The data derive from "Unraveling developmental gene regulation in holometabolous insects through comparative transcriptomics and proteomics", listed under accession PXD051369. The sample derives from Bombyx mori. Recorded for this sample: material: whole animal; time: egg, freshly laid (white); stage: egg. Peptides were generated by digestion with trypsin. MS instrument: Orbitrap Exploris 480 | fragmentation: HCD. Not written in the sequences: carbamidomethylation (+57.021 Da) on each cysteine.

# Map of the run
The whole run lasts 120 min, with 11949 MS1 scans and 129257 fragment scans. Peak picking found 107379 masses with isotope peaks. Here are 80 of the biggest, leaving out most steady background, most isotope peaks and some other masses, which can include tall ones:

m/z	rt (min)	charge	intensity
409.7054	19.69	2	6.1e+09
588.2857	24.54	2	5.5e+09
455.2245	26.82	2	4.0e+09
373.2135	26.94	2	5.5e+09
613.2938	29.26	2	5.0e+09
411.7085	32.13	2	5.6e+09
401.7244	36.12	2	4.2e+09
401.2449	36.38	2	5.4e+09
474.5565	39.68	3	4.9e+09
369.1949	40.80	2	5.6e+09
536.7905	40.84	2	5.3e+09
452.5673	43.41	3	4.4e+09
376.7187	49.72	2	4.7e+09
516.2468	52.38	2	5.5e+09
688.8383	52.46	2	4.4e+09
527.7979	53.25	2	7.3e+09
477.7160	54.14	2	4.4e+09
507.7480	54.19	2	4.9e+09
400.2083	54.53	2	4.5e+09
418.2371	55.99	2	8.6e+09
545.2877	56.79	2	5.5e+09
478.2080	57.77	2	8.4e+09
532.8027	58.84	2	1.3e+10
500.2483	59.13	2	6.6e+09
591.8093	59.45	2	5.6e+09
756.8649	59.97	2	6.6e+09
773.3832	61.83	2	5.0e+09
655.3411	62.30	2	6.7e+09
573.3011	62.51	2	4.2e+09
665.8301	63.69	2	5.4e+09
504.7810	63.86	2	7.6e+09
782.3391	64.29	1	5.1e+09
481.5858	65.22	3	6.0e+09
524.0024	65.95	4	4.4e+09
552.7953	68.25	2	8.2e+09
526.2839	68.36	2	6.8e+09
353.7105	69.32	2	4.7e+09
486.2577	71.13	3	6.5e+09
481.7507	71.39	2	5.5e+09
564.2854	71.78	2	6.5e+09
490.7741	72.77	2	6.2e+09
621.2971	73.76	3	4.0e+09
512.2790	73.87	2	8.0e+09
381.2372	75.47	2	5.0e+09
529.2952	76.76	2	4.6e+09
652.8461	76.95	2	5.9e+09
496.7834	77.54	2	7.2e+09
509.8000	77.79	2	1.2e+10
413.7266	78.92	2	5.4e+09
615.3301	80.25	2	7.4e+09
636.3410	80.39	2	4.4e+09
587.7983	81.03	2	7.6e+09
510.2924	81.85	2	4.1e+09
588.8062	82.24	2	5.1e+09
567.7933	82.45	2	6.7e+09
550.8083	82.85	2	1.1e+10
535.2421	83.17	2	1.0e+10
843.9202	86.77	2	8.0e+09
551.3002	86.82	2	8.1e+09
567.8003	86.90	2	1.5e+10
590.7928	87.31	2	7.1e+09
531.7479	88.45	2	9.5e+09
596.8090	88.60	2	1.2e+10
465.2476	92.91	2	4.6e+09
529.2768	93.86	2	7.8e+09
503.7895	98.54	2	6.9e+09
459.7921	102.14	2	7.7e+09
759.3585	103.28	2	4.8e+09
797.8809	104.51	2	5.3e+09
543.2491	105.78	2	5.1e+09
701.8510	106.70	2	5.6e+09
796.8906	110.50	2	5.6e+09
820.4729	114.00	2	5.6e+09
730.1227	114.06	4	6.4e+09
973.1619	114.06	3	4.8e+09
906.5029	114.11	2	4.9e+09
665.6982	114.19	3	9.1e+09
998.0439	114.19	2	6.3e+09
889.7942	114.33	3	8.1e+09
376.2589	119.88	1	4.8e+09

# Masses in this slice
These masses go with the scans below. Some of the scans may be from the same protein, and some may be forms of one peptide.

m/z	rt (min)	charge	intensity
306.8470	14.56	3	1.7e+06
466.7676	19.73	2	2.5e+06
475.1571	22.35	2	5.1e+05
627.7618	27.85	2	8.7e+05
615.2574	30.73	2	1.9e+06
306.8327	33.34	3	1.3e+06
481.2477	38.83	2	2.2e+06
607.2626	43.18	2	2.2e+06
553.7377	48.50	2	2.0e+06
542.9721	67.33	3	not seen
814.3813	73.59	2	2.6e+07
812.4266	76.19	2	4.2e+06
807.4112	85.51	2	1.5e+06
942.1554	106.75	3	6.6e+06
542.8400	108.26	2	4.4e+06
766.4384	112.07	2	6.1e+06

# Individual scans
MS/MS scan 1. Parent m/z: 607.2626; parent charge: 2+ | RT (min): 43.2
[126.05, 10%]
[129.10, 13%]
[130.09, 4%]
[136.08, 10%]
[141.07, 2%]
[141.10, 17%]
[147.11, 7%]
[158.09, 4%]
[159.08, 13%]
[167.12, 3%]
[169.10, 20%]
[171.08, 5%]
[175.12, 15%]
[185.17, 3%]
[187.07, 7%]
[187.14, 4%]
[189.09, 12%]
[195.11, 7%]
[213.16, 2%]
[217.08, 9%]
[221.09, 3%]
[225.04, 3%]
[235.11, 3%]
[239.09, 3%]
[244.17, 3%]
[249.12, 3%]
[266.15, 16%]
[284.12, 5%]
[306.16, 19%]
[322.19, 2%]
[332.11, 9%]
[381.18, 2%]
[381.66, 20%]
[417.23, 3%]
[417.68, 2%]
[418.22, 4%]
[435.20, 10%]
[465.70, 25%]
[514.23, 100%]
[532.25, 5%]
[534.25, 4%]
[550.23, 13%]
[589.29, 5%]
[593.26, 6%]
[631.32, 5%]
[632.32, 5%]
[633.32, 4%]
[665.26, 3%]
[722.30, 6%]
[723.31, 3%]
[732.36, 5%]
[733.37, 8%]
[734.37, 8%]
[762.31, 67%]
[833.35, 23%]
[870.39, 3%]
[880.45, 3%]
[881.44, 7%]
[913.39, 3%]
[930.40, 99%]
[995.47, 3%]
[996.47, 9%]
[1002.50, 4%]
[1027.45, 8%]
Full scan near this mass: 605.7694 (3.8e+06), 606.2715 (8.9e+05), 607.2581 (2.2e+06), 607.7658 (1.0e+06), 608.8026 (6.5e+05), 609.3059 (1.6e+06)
Ions assigned:
* 175.12 = y1 +R
* 306.16 = y2 +M
* 435.20 = y3 +E
* 550.23 = y4 +D
* 665.26 = y5 +D
* 762.31 = y6 +P
* 381.66 = y6(2+)
* 833.35 = y7 +A
* 930.40 = y8 +P
* 465.70 = y8(2+)
* 1027.45 = y9 +P
* 514.23 = y9(2+)
* 187.07 = b2 +DA
* 284.12 = b3 +P
* 381.18 = b4 +P
* 158.09 = y1-NH3
* 159.08 = a2
* 141.10 = int(AP-CO)
* 167.12 = int(PP-CO)
* 169.10 = int(AP)
* 195.11 = int(PP)
* 266.15 = int(APP)
* 593.26 = int(PPAPDD)
Assignment: DAPPAPDDEMR
Estimated probability: 99%
Other contenders: none
From: Uncharacterized protein (A0A8R1WP49)

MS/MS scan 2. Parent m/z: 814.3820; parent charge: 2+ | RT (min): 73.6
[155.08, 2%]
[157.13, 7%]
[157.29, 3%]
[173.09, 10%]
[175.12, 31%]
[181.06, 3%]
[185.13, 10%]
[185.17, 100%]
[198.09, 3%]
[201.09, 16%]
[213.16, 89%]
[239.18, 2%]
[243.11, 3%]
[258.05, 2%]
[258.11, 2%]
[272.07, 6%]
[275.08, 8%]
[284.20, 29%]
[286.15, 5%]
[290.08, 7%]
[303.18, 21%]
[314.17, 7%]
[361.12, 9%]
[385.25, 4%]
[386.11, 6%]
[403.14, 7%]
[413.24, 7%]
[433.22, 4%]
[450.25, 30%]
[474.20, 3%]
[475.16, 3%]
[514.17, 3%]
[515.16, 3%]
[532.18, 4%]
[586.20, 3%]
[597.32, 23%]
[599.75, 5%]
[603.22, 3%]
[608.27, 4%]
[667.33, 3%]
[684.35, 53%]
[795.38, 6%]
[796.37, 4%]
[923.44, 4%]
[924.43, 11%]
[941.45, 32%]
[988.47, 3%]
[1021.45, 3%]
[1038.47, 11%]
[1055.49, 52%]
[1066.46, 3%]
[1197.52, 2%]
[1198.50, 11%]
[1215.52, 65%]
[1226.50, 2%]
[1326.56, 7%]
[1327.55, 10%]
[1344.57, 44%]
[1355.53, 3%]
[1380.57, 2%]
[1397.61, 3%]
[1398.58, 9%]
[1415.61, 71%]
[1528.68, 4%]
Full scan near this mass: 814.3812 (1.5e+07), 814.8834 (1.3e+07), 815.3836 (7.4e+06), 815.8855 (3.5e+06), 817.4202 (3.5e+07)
Ions assigned:
* 175.12 = y1 +R
* 303.18 = y2 +Q
* 450.25 = y3 +F
* 597.32 = y4 +F
* 684.35 = y5 +S
* 941.45 = y7 +QE
* 1055.49 = y8 +N
* 1215.52 = y9 +C
* 608.27 = y9(2+)
* 1344.57 = y10 +E
* 1415.61 = y11 +A
* 1528.68 = y12 +L
* 213.16 = b2 +VL
* 284.20 = b3 +A
* 413.24 = b4 +E
* 286.15 = y2-NH3
* 433.22 = y3-NH3
* 795.38 = y6-H2O
* 796.37 = y6-NH3
* 923.44 = y7-H2O
* 924.43 = y7-NH3
* 1038.47 = y8-NH3
* 1197.52 = y9-H2O
* 1198.50 = y9-NH3
* 599.75 = y9-NH3(2+)
* 1326.56 = y10-H2O
* 1327.55 = y10-NH3
* 1398.58 = y11-NH3
* 185.17 = a2
* 385.25 = a4
* 157.13 = int(LA-CO)
* 173.09 = int(AE-CO)
* 185.13 = int(LA)
* 201.09 = int(AE)
* 243.11 = int(NQ)
* 258.11 = int(QE)
* 272.07 = int(EC-H2O)
* 275.08 = int(CN)
* 290.08 = int(EC)
* 314.17 = int(LAE)
* 361.12 = int(AEC)
* 403.14 = int(CNQ)
* 474.20 = int(LAEC)
* 475.16 = int(AECN)
* 532.18 = int(ECNQ)
Assignment: VLAECNQESFFQR
Estimated probability: 99%
Other contenders: none
From: OCIA domain containing protein 2 (100101168, Q1HPL7)

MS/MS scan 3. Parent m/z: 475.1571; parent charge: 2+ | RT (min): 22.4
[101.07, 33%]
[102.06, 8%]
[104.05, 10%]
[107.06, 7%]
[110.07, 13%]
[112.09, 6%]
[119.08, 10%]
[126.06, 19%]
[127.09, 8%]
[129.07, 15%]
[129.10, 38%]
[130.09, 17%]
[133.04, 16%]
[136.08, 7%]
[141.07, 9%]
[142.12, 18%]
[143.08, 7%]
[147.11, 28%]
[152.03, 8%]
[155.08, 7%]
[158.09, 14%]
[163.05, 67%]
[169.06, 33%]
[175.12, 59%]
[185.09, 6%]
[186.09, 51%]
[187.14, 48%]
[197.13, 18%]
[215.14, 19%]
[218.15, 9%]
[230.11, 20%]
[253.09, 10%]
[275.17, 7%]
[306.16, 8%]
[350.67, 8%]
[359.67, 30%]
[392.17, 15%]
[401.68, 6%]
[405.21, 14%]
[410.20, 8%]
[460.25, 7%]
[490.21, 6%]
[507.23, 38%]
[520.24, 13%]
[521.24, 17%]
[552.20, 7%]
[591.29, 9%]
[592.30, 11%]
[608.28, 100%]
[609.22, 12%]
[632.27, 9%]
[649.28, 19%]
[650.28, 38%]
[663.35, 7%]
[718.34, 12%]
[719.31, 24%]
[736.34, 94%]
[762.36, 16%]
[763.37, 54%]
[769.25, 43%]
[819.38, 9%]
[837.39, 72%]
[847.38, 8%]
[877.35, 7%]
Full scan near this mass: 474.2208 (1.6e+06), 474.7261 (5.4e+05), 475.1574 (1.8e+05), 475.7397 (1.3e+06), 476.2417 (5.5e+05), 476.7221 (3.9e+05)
Ions assigned: nothing assigned
Assignment: no peptide assigned

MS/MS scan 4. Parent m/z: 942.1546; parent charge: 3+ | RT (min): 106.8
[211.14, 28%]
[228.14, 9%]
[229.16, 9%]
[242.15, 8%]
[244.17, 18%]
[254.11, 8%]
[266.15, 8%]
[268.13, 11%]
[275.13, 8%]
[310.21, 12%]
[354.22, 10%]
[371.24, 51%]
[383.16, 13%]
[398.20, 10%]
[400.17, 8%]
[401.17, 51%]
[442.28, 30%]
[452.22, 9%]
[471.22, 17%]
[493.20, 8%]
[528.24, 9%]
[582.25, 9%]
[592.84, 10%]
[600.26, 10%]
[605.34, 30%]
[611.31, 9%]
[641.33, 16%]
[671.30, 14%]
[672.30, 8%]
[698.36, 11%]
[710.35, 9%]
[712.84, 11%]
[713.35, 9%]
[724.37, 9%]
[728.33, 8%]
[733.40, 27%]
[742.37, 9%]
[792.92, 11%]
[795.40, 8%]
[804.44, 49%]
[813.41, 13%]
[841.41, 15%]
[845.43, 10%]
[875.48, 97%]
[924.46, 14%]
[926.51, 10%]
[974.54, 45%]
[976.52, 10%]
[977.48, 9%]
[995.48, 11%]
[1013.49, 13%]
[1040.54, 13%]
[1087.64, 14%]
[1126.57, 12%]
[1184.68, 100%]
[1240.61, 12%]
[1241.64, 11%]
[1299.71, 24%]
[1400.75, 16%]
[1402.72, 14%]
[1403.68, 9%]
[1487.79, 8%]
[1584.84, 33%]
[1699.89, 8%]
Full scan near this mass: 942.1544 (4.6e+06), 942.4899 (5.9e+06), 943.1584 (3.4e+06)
Ions assigned:
* 371.24 = y3 +PVR
* 442.28 = y4 +A
* 605.34 = y5 +Y
* 733.40 = y6 +Q
* 804.44 = y7 +A
* 875.48 = y8 +A
* 974.54 = y9 +V
* 1184.68 = y11 +PL
* 592.84 = y11(2+)
* 1299.71 = y12 +D
* 1400.75 = y13 +T
* 1487.79 = y14 +S
* 1584.84 = y15 +P
* 792.92 = y15(2+)
* 600.26 = b7
* 671.30 = b8 +A
* 728.33 = b9 +G
* 841.41 = b10 +L
* 1013.49 = b12 +TA
* 1126.57 = b13 +L
* 1240.61 = b14 +N
* 354.22 = y3-NH3
* 582.25 = b7-H2O
* 995.48 = b12-H2O
* 813.41 = a10
* 211.14 = int(PL)
* 228.14 = int(LN)
* 242.15 = int(AGL)
* 310.21 = int(PLV)
* 401.17 = int(PSTD)
* 471.22 = int(PSSGAA)
* 611.31 = int(PSTDPL)
Assignment: EAPSSGAAGLTALNPSTDPLVAAQYAPVR
Estimated probability: 99%
Other contenders: none
From: Uncharacterized protein (A0A8R1WP49)

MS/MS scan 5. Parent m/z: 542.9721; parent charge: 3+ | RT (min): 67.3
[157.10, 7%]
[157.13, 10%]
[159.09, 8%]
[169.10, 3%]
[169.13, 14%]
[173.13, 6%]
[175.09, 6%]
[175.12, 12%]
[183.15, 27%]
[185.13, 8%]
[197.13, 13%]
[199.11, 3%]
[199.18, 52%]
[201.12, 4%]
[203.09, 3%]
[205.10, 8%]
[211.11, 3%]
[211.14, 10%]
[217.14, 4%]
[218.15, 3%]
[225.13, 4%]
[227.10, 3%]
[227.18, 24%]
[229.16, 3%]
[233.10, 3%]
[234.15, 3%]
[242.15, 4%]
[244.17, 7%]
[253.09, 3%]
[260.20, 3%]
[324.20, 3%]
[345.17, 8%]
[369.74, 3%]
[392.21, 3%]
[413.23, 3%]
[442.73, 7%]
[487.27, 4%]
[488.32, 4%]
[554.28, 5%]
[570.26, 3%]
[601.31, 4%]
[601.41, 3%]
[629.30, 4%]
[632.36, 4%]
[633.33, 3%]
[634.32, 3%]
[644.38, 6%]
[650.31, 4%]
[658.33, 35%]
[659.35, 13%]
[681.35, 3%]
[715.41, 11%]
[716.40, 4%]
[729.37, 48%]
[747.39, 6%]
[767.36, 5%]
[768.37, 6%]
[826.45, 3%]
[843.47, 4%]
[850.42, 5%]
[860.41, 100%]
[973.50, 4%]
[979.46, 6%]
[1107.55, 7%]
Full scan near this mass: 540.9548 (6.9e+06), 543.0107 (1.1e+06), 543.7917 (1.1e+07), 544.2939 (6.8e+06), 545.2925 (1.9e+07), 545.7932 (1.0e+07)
Ions assigned:
* 218.15 = y2 +AK
* 392.21 = y4 +SS
* 850.42 = y8
* 979.46 = y9 +E
* 1107.55 = y10 +K
* 554.28 = y10(2+)
* 659.35 = y12(2+) +PI
* 197.13 = b2 +VP
* 201.12 = y2-NH3
* 169.13 = a2
Assignment: VPIPIKESIEESSAK
Estimated probability: 90%
Other contenders: none
From: U5 small nuclear ribonucleoprotein 200 kDa helicase (A0A8R2R9V3)
Probable co-eluting peptide: AGLQAGDALIR (2+), giving y1 175.12, b3 242.15, y6 644.38, y7 715.41, y8 843.47

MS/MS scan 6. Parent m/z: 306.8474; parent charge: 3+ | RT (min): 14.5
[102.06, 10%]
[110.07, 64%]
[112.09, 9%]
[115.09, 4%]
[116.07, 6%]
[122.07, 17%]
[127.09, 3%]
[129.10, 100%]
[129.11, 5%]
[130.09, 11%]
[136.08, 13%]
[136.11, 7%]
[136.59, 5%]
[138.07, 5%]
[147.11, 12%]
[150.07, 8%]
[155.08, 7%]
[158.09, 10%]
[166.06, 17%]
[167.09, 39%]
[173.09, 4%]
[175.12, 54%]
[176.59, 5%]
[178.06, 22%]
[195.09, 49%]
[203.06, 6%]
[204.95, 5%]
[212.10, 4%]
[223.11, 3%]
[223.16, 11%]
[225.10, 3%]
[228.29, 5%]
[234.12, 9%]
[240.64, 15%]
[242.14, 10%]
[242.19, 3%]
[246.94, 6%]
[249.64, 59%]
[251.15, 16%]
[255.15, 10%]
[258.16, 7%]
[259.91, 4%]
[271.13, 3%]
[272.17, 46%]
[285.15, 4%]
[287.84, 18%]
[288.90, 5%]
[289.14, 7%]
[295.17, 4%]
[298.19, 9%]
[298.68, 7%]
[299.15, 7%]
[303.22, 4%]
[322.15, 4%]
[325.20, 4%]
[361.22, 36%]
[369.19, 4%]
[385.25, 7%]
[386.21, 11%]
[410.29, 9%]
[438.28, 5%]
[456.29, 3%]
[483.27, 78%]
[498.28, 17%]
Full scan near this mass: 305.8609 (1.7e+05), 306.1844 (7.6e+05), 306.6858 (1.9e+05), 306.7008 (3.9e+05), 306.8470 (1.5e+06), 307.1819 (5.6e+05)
Ions assigned:
* 175.12 = y1 +R
* 272.17 = y2 +P
* 136.59 = y2(2+)
* 386.21 = y3 +N
* 483.27 = y4 +P
* 242.14 = y4(2+)
* 287.84 = y7(3+) +HLK
* 195.09 = b2 +GH
* 158.09 = y1-NH3
* 255.15 = y2-NH3
* 369.19 = y3-NH3
* 258.16 = b5-H2O(2+)
* 167.09 = a2
* 212.10 = int(PN)
* 223.16 = int(HL-CO)
* 242.19 = int(LK)
* 251.15 = int(HL)
* 110.07 = immonium H
* 112.09 = immonium R-NH3
* 129.11 = immonium R
Assignment: GHLKPNPR
Estimated probability: 99%
Other contenders: none
From: OCIA domain containing protein 2 (100101168, Q1HPL7)

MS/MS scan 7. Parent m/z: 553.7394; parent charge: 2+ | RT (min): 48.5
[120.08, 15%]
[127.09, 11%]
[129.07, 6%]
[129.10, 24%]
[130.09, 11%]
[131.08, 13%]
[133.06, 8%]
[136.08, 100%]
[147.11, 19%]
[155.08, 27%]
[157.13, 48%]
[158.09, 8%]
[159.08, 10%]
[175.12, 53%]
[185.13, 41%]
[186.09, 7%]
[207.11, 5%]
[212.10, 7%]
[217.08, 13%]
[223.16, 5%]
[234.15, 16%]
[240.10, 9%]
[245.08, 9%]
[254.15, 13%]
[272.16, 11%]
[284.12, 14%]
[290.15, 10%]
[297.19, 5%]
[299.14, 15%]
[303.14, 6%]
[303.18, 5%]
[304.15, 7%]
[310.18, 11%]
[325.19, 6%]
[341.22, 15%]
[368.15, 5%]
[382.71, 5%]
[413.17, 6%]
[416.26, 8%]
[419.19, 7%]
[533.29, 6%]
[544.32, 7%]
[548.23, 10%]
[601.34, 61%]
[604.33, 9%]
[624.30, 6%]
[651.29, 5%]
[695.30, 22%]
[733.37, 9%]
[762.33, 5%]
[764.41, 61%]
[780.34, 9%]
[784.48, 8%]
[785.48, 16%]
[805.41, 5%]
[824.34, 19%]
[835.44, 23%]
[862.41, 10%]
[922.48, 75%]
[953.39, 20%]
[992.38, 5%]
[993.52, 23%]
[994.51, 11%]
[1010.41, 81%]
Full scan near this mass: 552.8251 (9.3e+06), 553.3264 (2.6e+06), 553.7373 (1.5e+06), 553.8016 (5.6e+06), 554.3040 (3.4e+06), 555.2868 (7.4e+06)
Ions assigned:
* 175.12 = y1 +R
* 533.29 = y4 +MNL
* 604.33 = y5 +A
* 733.37 = y6 +E
* 862.41 = y7 +E
* 245.08 = b2 +DE
* 158.09 = y1-NH3
* 217.08 = a2
Assignment: DEEEAMNLR
Estimated probability: 90%
Other contenders: none
From: Spermidine synthase (101742094, A0A8R2AL29)
Probable co-eluting peptide: LASAYGQLQR (2+), giving b2 185.13, b3 272.16, y3 416.26, y4 544.32, y5 601.34, y6 764.41, y7 835.44, y8 922.48

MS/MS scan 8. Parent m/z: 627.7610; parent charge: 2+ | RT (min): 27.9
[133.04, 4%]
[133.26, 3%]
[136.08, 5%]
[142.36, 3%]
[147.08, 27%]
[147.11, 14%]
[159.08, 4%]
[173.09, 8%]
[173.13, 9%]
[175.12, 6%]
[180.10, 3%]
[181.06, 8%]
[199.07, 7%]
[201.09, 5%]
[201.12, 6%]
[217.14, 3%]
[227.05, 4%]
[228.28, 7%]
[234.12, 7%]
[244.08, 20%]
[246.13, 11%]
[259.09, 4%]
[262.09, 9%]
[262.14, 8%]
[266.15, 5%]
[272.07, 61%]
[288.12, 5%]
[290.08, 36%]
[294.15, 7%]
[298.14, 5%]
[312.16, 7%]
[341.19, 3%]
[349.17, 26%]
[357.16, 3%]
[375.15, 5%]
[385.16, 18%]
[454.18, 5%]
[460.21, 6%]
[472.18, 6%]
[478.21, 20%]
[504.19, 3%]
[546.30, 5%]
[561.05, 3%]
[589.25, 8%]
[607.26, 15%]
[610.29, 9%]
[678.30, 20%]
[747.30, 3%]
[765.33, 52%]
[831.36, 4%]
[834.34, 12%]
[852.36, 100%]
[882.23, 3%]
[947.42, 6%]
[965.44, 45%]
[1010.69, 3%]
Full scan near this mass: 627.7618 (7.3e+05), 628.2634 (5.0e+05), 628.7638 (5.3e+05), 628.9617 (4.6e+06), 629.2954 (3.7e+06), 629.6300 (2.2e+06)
Ions assigned:
* 147.11 = y1 +K
* 262.14 = y2 +D
* 349.17 = y3 +S
* 478.21 = y4 +E
* 607.26 = y5 +E
* 678.30 = y6 +A
* 765.33 = y7 +S
* 852.36 = y8 +S
* 965.44 = y9 +L
* 290.08 = b2 +EC
* 589.25 = y5-H2O
* 834.34 = y8-H2O
* 272.07 = b2-H2O
* 385.16 = b3-H2O
* 472.18 = b4-H2O
* 262.09 = a2
* 159.08 = int(SA)
* 173.09 = int(AE-CO)
* 173.13 = int(LS-CO)
* 201.09 = int(AE)
* 201.12 = int(LS)
* 259.09 = int(EE)
* 288.12 = int(SAE)
* 375.15 = int(SSAE)
* 133.04 = immonium C(cam)
Assignment: ECLSSAEESDK
Estimated probability: 99%
Other contenders: none
From: Uncharacterized protein (A0A8R1WP49)

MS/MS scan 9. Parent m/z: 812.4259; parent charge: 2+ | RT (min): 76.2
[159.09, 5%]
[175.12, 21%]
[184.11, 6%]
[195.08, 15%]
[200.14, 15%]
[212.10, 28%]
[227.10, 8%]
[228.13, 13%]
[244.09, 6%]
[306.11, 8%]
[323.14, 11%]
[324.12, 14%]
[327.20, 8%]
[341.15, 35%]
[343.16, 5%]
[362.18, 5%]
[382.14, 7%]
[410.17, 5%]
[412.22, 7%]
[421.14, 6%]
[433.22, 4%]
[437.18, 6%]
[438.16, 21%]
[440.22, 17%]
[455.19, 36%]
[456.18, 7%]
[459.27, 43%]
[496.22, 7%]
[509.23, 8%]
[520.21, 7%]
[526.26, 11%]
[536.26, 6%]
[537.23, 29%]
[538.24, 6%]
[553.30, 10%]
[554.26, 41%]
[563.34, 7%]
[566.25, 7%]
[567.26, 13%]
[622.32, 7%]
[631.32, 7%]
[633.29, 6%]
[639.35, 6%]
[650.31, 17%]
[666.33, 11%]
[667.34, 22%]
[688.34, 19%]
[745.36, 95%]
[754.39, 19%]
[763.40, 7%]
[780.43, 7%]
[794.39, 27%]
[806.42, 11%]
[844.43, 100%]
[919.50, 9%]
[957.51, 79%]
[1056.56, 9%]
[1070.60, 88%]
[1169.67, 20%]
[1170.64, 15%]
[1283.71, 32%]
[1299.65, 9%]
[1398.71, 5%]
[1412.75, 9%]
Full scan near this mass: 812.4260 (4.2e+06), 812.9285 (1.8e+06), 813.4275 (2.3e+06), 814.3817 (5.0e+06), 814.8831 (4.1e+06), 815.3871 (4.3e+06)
Ions assigned:
* 175.12 = y1 +R
* 459.27 = y5
* 631.32 = y7 +GD
* 688.34 = y8 +G
* 745.36 = y9 +G
* 844.43 = y10 +V
* 957.51 = y11 +I
* 1070.60 = y12 +L
* 1169.67 = y13 +V
* 1283.71 = y14 +N
* 1412.75 = y15 +E
* 212.10 = b2 +NP
* 341.15 = b3 +E
* 455.19 = b4 +N
* 554.26 = b5 +V
* 667.34 = b6 +L
* 780.43 = b7 +I
* 195.08 = b2-NH3
* 323.14 = b3-H2O
* 324.12 = b3-NH3
* 437.18 = b4-H2O
* 438.16 = b4-NH3
* 537.23 = b5-NH3
* 650.31 = b6-NH3
* 763.40 = b7-NH3
* 184.11 = a2
* 227.10 = int(PE)
* 244.09 = int(EN)
* 343.16 = int(ENV)
* 440.22 = int(PENV)
* 553.30 = int(PENVL)
Assignment: NPENVLIVGGGDGGVAR
Estimated probability: 99%
Other contenders: none
From: Spermidine synthase (101742094, A0A8R2AL29)
Probable co-eluting peptide: NIVENHIQDFQIR (2+), giving b2 228.13, b3 327.20, y4 563.34, y6 806.42, y7 919.50, y8 1056.56, y10 1299.65, y11 1398.71

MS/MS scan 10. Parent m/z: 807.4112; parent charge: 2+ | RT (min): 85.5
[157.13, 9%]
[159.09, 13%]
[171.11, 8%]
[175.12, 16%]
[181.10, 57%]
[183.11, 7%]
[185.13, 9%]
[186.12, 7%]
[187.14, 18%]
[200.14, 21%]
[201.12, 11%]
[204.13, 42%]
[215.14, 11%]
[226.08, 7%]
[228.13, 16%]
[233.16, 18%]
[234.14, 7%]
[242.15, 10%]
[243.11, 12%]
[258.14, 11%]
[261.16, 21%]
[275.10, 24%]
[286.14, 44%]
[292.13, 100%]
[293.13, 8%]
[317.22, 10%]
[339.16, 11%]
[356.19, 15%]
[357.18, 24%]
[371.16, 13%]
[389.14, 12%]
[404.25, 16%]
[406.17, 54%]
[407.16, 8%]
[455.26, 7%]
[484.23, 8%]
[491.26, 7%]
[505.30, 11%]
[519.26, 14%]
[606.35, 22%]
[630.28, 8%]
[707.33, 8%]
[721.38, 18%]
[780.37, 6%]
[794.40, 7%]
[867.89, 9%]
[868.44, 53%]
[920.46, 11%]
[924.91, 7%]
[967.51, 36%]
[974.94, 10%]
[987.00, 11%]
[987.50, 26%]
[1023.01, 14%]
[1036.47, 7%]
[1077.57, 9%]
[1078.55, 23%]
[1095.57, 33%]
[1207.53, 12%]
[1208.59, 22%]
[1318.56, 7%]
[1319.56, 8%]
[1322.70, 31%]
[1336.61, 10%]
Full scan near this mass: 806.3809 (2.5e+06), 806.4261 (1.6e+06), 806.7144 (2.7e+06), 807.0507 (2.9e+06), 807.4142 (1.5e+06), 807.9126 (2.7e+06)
Ions assigned:
* 204.13 = y2 +GK
* 317.22 = y3 +L
* 404.25 = y4 +S
* 505.30 = y5 +T
* 606.35 = y6 +T
* 721.38 = y7 +D
* 868.44 = y8 +F
* 967.51 = y9 +V
* 1095.57 = y10 +Q
* 1322.70 = y12 +NI
* 292.13 = b2 +YQ
* 406.17 = b3 +N
* 519.26 = b4 +I
* 186.12 = y2-H2O
* 1078.55 = y10-NH3
* 275.10 = b2-NH3
* 389.14 = b3-NH3
* 630.28 = b5-NH3
* 171.11 = int(LG)
* 183.11 = int(SL-H2O)
* 200.14 = int(NI-CO)
* 201.12 = int(SL)
* 228.13 = int(NI)
* 242.15 = int(IQ)
* 243.11 = int(QN)
* 258.14 = int(SLG)
* 356.19 = int(QNI)
Assignment: YQNIQVFDTTSLGK
Estimated probability: 99%
Other contenders: none
From: Spermidine synthase (101742094, A0A8R2AL29)

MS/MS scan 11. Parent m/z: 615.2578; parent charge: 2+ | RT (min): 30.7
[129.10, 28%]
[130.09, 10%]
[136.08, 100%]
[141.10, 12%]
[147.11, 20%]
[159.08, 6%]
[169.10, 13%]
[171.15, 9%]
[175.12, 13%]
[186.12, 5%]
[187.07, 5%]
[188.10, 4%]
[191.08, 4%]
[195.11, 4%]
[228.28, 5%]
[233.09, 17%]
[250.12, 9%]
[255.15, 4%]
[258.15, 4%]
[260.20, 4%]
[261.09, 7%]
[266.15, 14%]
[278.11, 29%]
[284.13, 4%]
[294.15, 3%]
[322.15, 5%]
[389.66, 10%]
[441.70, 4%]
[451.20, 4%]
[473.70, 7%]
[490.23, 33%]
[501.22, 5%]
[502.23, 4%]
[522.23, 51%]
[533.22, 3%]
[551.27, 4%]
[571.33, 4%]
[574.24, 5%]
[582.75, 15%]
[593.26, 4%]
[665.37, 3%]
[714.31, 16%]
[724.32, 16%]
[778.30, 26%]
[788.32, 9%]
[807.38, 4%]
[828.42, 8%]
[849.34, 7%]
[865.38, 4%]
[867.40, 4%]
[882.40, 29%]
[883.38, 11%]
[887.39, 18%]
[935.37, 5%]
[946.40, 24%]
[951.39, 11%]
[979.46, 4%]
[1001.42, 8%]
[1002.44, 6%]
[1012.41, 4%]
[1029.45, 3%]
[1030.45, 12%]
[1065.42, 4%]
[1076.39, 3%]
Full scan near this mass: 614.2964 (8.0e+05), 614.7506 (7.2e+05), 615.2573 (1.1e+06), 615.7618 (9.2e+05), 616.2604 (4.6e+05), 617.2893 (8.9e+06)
Compared with scan 1, the neutral mass is about 15.99 Da heavier. Shared peaks include scan 1's b2, b3 and y1. Shifted by that mass, divided by the ion's charge: scan 1's y2 to 322.15, y3 to 451.20, y6 to 778.30, y6(2+) to 389.66, y7 to 849.34.
Ions assigned:
* 175.12 = y1 +R
* 322.15 = y2 +M(+15.99)
* 451.20 = y3 +E
* 778.30 = y6 +PDD
* 389.66 = y6(2+)
* 849.34 = y7 +A
* 946.40 = y8 +P
* 473.70 = y8(2+)
* 522.23 = y9(2+) +P
* 187.07 = b2 +DA
* 284.13 = b3 +P
* 502.23 = y4-CH4SO
* 714.31 = y6-CH4SO
* 882.40 = y8-CH4SO
* 441.70 = y8-CH4SO(2+)
* 490.23 = y9-CH4SO(2+)
* 159.08 = a2
* 266.15 = int(APP)
* 593.26 = int(PPAPDD)
Assignment: DAPPAPDDEM(+15.99)R
Estimated probability: 99%
Other contenders: none
From: Uncharacterized protein (A0A8R1WP49)

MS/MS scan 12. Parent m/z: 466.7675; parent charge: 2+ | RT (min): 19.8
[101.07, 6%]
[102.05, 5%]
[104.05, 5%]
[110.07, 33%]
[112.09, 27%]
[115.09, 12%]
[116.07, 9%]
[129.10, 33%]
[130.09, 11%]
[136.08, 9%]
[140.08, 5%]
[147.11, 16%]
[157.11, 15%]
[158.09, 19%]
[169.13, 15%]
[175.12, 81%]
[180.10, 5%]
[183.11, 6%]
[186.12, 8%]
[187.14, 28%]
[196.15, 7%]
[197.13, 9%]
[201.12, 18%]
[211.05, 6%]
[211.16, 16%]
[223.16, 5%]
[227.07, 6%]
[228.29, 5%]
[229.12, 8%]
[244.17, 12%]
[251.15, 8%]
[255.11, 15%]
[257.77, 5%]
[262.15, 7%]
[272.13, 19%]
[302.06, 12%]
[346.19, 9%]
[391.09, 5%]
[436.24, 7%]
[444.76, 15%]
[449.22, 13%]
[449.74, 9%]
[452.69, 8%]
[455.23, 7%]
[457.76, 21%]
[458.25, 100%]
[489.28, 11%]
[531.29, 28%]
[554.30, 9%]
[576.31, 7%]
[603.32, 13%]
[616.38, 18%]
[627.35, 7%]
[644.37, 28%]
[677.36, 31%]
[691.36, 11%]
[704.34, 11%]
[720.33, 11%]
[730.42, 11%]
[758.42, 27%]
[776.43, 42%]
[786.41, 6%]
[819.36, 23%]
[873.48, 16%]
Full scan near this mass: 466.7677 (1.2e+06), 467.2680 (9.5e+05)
Ions assigned:
* 175.12 = y1 +R
* 489.28 = y4 +SLN
* 576.31 = y5 +S
* 677.36 = y6 +T
* 776.43 = y7 +V
* 531.29 = b5
* 644.37 = b6 +L
* 758.42 = b7 +N
* 157.11 = y1-H2O
* 158.09 = y1-NH3
* 272.13 = y2-NH3
* 627.35 = b6-NH3
* 616.38 = a6
* 730.42 = a7
* 457.76 = precursor-H2O(2+)
* 458.25 = precursor-NH3(2+)
* 183.11 = int(VT-H2O)
* 201.12 = int(VT)
* 112.09 = immonium R-NH3
Assignment: RVTSSLNR
Estimated probability: 99%
Other contenders: none
From: Uncharacterized protein (A0A8R1WP49)

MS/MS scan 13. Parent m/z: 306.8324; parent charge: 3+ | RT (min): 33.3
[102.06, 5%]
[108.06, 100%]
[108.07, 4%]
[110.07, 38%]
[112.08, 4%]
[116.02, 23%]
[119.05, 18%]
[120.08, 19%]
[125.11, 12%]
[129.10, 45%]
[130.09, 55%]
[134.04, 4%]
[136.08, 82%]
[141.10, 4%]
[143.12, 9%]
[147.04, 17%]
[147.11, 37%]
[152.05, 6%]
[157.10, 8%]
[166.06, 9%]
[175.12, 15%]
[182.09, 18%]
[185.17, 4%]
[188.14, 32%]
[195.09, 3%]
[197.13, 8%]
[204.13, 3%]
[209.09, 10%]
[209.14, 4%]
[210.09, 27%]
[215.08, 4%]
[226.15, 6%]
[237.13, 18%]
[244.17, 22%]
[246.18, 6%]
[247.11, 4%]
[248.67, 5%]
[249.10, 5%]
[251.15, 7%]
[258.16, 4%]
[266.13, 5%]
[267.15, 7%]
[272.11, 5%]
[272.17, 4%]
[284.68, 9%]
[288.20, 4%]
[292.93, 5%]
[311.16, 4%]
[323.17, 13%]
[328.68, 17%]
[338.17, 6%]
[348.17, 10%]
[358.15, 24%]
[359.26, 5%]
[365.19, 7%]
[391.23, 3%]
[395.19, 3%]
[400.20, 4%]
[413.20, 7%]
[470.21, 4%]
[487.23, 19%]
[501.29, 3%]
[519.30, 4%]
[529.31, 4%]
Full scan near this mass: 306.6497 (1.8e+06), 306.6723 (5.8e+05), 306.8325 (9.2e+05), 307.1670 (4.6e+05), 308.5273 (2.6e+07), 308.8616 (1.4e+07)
Ions assigned:
* 147.11 = y1 +K
* 244.17 = y2 +P
* 391.23 = y3 +F
* 519.30 = y4 +Q
* 328.68 = y5(2+) +H
* 400.20 = b3 +YVH
* 338.17 = b5(2+) +QF
* 129.10 = y1-H2O
* 130.09 = y1-NH3
* 226.15 = y2-H2O
* 365.19 = int(VHQ)
* 413.20 = int(HQF)
* 110.07 = immonium H
* 120.08 = immonium F
* 136.08 = immonium Y
Assignment: YVHQFPK
Estimated probability: 99%
Other contenders: none
From: U5 small nuclear ribonucleoprotein 200 kDa helicase (A0A8R2R9V3)

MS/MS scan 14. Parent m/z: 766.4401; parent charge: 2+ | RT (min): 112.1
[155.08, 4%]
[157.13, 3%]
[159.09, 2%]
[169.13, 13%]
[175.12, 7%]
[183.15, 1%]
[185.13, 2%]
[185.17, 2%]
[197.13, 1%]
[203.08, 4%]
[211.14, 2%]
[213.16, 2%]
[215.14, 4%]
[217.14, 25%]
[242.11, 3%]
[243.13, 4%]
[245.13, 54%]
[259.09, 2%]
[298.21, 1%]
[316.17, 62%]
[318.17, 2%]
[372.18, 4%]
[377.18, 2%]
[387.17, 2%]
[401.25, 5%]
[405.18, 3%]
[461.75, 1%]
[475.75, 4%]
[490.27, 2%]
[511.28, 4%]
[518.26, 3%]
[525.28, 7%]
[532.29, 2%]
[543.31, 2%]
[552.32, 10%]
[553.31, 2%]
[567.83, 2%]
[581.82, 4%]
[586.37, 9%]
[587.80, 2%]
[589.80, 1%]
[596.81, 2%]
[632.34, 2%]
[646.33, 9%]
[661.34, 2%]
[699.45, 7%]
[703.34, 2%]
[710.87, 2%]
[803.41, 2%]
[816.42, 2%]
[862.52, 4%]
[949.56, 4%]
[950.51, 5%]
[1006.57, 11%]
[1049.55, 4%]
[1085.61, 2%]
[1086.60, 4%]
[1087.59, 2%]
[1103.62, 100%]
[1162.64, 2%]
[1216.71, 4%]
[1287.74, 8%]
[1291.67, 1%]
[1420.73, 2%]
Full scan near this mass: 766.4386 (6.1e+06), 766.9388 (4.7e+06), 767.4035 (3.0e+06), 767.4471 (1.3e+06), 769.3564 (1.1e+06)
Ions assigned:
* 175.12 = y1 +R
* 586.37 = y5
* 699.45 = y6 +I
* 862.52 = y7 +Y
* 949.56 = y8 +S
* 1006.57 = y9 +G
* 1103.62 = y10 +P
* 552.32 = y10(2+)
* 1216.71 = y11 +L
* 1287.74 = y12 +A
* 245.13 = b2 +LM
* 316.17 = b3 +A
* 1085.61 = y10-H2O
* 1086.60 = y10-NH3
* 543.31 = y10-H2O(2+)
* 217.14 = a2
* 155.08 = int(PG)
* 157.13 = int(AL-CO)
* 183.15 = int(LP-CO)
* 185.13 = int(AL)
* 203.08 = int(MA)
* 211.14 = int(LP)
* 242.11 = int(PGS)
* 405.18 = int(PGSY)
* 518.26 = int(PGSYI)
Assignment: LMALPGSYIGQILR
Estimated probability: 99%
Other contenders: none
From: OCIA domain containing protein 2 (100101168, Q1HPL7)

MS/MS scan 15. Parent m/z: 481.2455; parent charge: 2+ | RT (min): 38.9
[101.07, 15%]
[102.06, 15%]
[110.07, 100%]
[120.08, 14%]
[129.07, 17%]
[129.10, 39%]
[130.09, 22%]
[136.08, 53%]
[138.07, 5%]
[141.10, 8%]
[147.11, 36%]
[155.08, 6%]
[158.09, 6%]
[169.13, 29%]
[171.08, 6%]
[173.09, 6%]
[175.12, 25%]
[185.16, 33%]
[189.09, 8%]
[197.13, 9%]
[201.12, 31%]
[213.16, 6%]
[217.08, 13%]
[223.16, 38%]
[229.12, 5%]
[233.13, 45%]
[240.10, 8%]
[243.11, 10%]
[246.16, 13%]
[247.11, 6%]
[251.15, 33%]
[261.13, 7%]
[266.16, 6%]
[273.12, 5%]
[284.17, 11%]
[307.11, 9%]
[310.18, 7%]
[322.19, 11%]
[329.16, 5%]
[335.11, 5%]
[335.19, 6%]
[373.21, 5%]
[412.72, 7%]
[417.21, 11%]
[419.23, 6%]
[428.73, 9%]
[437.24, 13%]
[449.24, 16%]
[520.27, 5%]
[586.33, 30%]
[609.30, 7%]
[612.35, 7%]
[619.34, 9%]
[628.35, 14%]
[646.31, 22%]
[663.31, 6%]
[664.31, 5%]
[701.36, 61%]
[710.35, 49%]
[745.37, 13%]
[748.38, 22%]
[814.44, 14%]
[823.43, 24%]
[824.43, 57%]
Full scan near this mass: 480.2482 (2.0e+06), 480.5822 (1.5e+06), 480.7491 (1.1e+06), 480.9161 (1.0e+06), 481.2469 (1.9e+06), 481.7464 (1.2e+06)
Ions assigned:
* 373.21 = y4
* 586.33 = y6 +GR
* 701.36 = y7 +D
* 814.44 = y8 +L
* 261.13 = b2 +M(+15.99)L
* 197.13 = b2-CH4SO
* 233.13 = a2
* 449.24 = precursor-CH4SO(2+)
Assignment: M(+15.99)LDGRPSVA
Estimated probability: 65%
Other contenders: HLTGEFEK with an M+1 precursor [15%]
The fragments do not clearly separate these candidates.
From: Uncharacterized protein (A0A8R1WP49), if the peptide is right

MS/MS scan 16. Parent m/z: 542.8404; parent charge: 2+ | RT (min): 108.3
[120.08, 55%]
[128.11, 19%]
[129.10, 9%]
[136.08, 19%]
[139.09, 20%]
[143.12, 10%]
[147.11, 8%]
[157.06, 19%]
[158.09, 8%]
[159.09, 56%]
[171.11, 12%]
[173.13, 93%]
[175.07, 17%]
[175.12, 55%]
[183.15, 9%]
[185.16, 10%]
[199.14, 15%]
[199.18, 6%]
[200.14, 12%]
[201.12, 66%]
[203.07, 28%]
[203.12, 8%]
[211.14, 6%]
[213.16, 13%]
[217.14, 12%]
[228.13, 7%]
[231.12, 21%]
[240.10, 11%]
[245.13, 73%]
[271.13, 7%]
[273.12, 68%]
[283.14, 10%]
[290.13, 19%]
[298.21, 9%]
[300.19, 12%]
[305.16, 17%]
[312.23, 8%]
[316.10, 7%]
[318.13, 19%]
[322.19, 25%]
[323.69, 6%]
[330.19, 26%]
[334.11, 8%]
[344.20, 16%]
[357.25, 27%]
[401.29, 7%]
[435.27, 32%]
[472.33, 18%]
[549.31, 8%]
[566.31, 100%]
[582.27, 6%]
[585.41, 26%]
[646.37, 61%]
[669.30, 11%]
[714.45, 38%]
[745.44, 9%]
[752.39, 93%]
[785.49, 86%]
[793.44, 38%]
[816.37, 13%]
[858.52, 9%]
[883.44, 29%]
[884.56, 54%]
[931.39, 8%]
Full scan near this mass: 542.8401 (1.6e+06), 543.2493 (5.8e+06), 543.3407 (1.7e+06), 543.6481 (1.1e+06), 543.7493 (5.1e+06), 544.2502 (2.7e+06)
Ions assigned:
* 175.12 = y1 +R
* 472.33 = y4 +ALL
* 585.41 = y5 +L
* 714.45 = y6 +E
* 785.49 = y7 +A
* 884.56 = y8 +V
* 201.12 = b2 +SL
* 300.19 = b3 +V
* 158.09 = y1-NH3
* 173.13 = a2
* 298.21 = int(LAL)
Assignment: SLVAELALLR
Estimated probability: 99%
Other contenders: none
From: U5 small nuclear ribonucleoprotein 200 kDa helicase (A0A8R2R9V3)
Probable co-eluting peptide: SDMWMIFR (2+), giving b2 203.07, y2 322.19, b3 334.11, y3 435.27, y4 566.31, y5 752.39, y6 883.44

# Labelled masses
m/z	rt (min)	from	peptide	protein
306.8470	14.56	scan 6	GHLKPNPR	OCIA domain containing protein 2 (Q1HPL7)
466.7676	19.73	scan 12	RVTSSLNR	Uncharacterized protein (A0A8R1WP49)
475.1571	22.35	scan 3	unknown	-
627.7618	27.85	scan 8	ECLSSAEESDK	Uncharacterized protein (A0A8R1WP49)
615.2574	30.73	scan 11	DAPPAPDDEM(+15.99)R	Uncharacterized protein (A0A8R1WP49)
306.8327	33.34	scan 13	YVHQFPK	U5 small nuclear ribonucleoprotein 200 kDa helicase (A0A8R2R9V3)
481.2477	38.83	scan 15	M(+15.99)LDGRPSVA (uncertain)	Uncharacterized protein (A0A8R1WP49), if the peptide is right
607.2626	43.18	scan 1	DAPPAPDDEMR	Uncharacterized protein (A0A8R1WP49)
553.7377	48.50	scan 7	DEEEAMNLR	Spermidine synthase (A0A8R2AL29)
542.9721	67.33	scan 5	VPIPIKESIEESSAK	U5 small nuclear ribonucleoprotein 200 kDa helicase (A0A8R2R9V3)
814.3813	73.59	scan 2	VLAECNQESFFQR	OCIA domain containing protein 2 (Q1HPL7)
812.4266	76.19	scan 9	NPENVLIVGGGDGGVAR	Spermidine synthase (A0A8R2AL29)
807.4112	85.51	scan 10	YQNIQVFDTTSLGK	Spermidine synthase (A0A8R2AL29)
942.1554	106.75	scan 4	EAPSSGAAGLTALNPSTDPLVAAQYAPVR	Uncharacterized protein (A0A8R1WP49)
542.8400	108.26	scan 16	SLVAELALLR	U5 small nuclear ribonucleoprotein 200 kDa helicase (A0A8R2R9V3)
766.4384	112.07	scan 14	LMALPGSYIGQILR	OCIA domain containing protein 2 (Q1HPL7)

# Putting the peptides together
- Scans 1, 4, 8, 11 and 12: 4 peptides of Uncharacterized protein (A0A8R1WP49). These scans cover residues 33-40, 118-157 and 164-174 of its 183 residues. Scan 15 may belong here too.
- Scans 2, 6 and 14: 3 peptides of OCIA domain containing protein 2 (100101168, Q1HPL7). These scans cover residues 39-51, 70-77 and 107-120 of its 214 residues.
- Scans 5, 13 and 16: 3 peptides of U5 small nuclear ribonucleoprotein 200 kDa helicase (A0A8R2R9V3). These scans cover residues 1049-1063, 1182-1188 and 1362-1371 of its 2151 residues.
- Scans 7, 9 and 10: 3 peptides of Spermidine synthase (101742094, A0A8R2AL29). These scans cover residues 36-49, 81-97 and 257-265 of its 287 residues.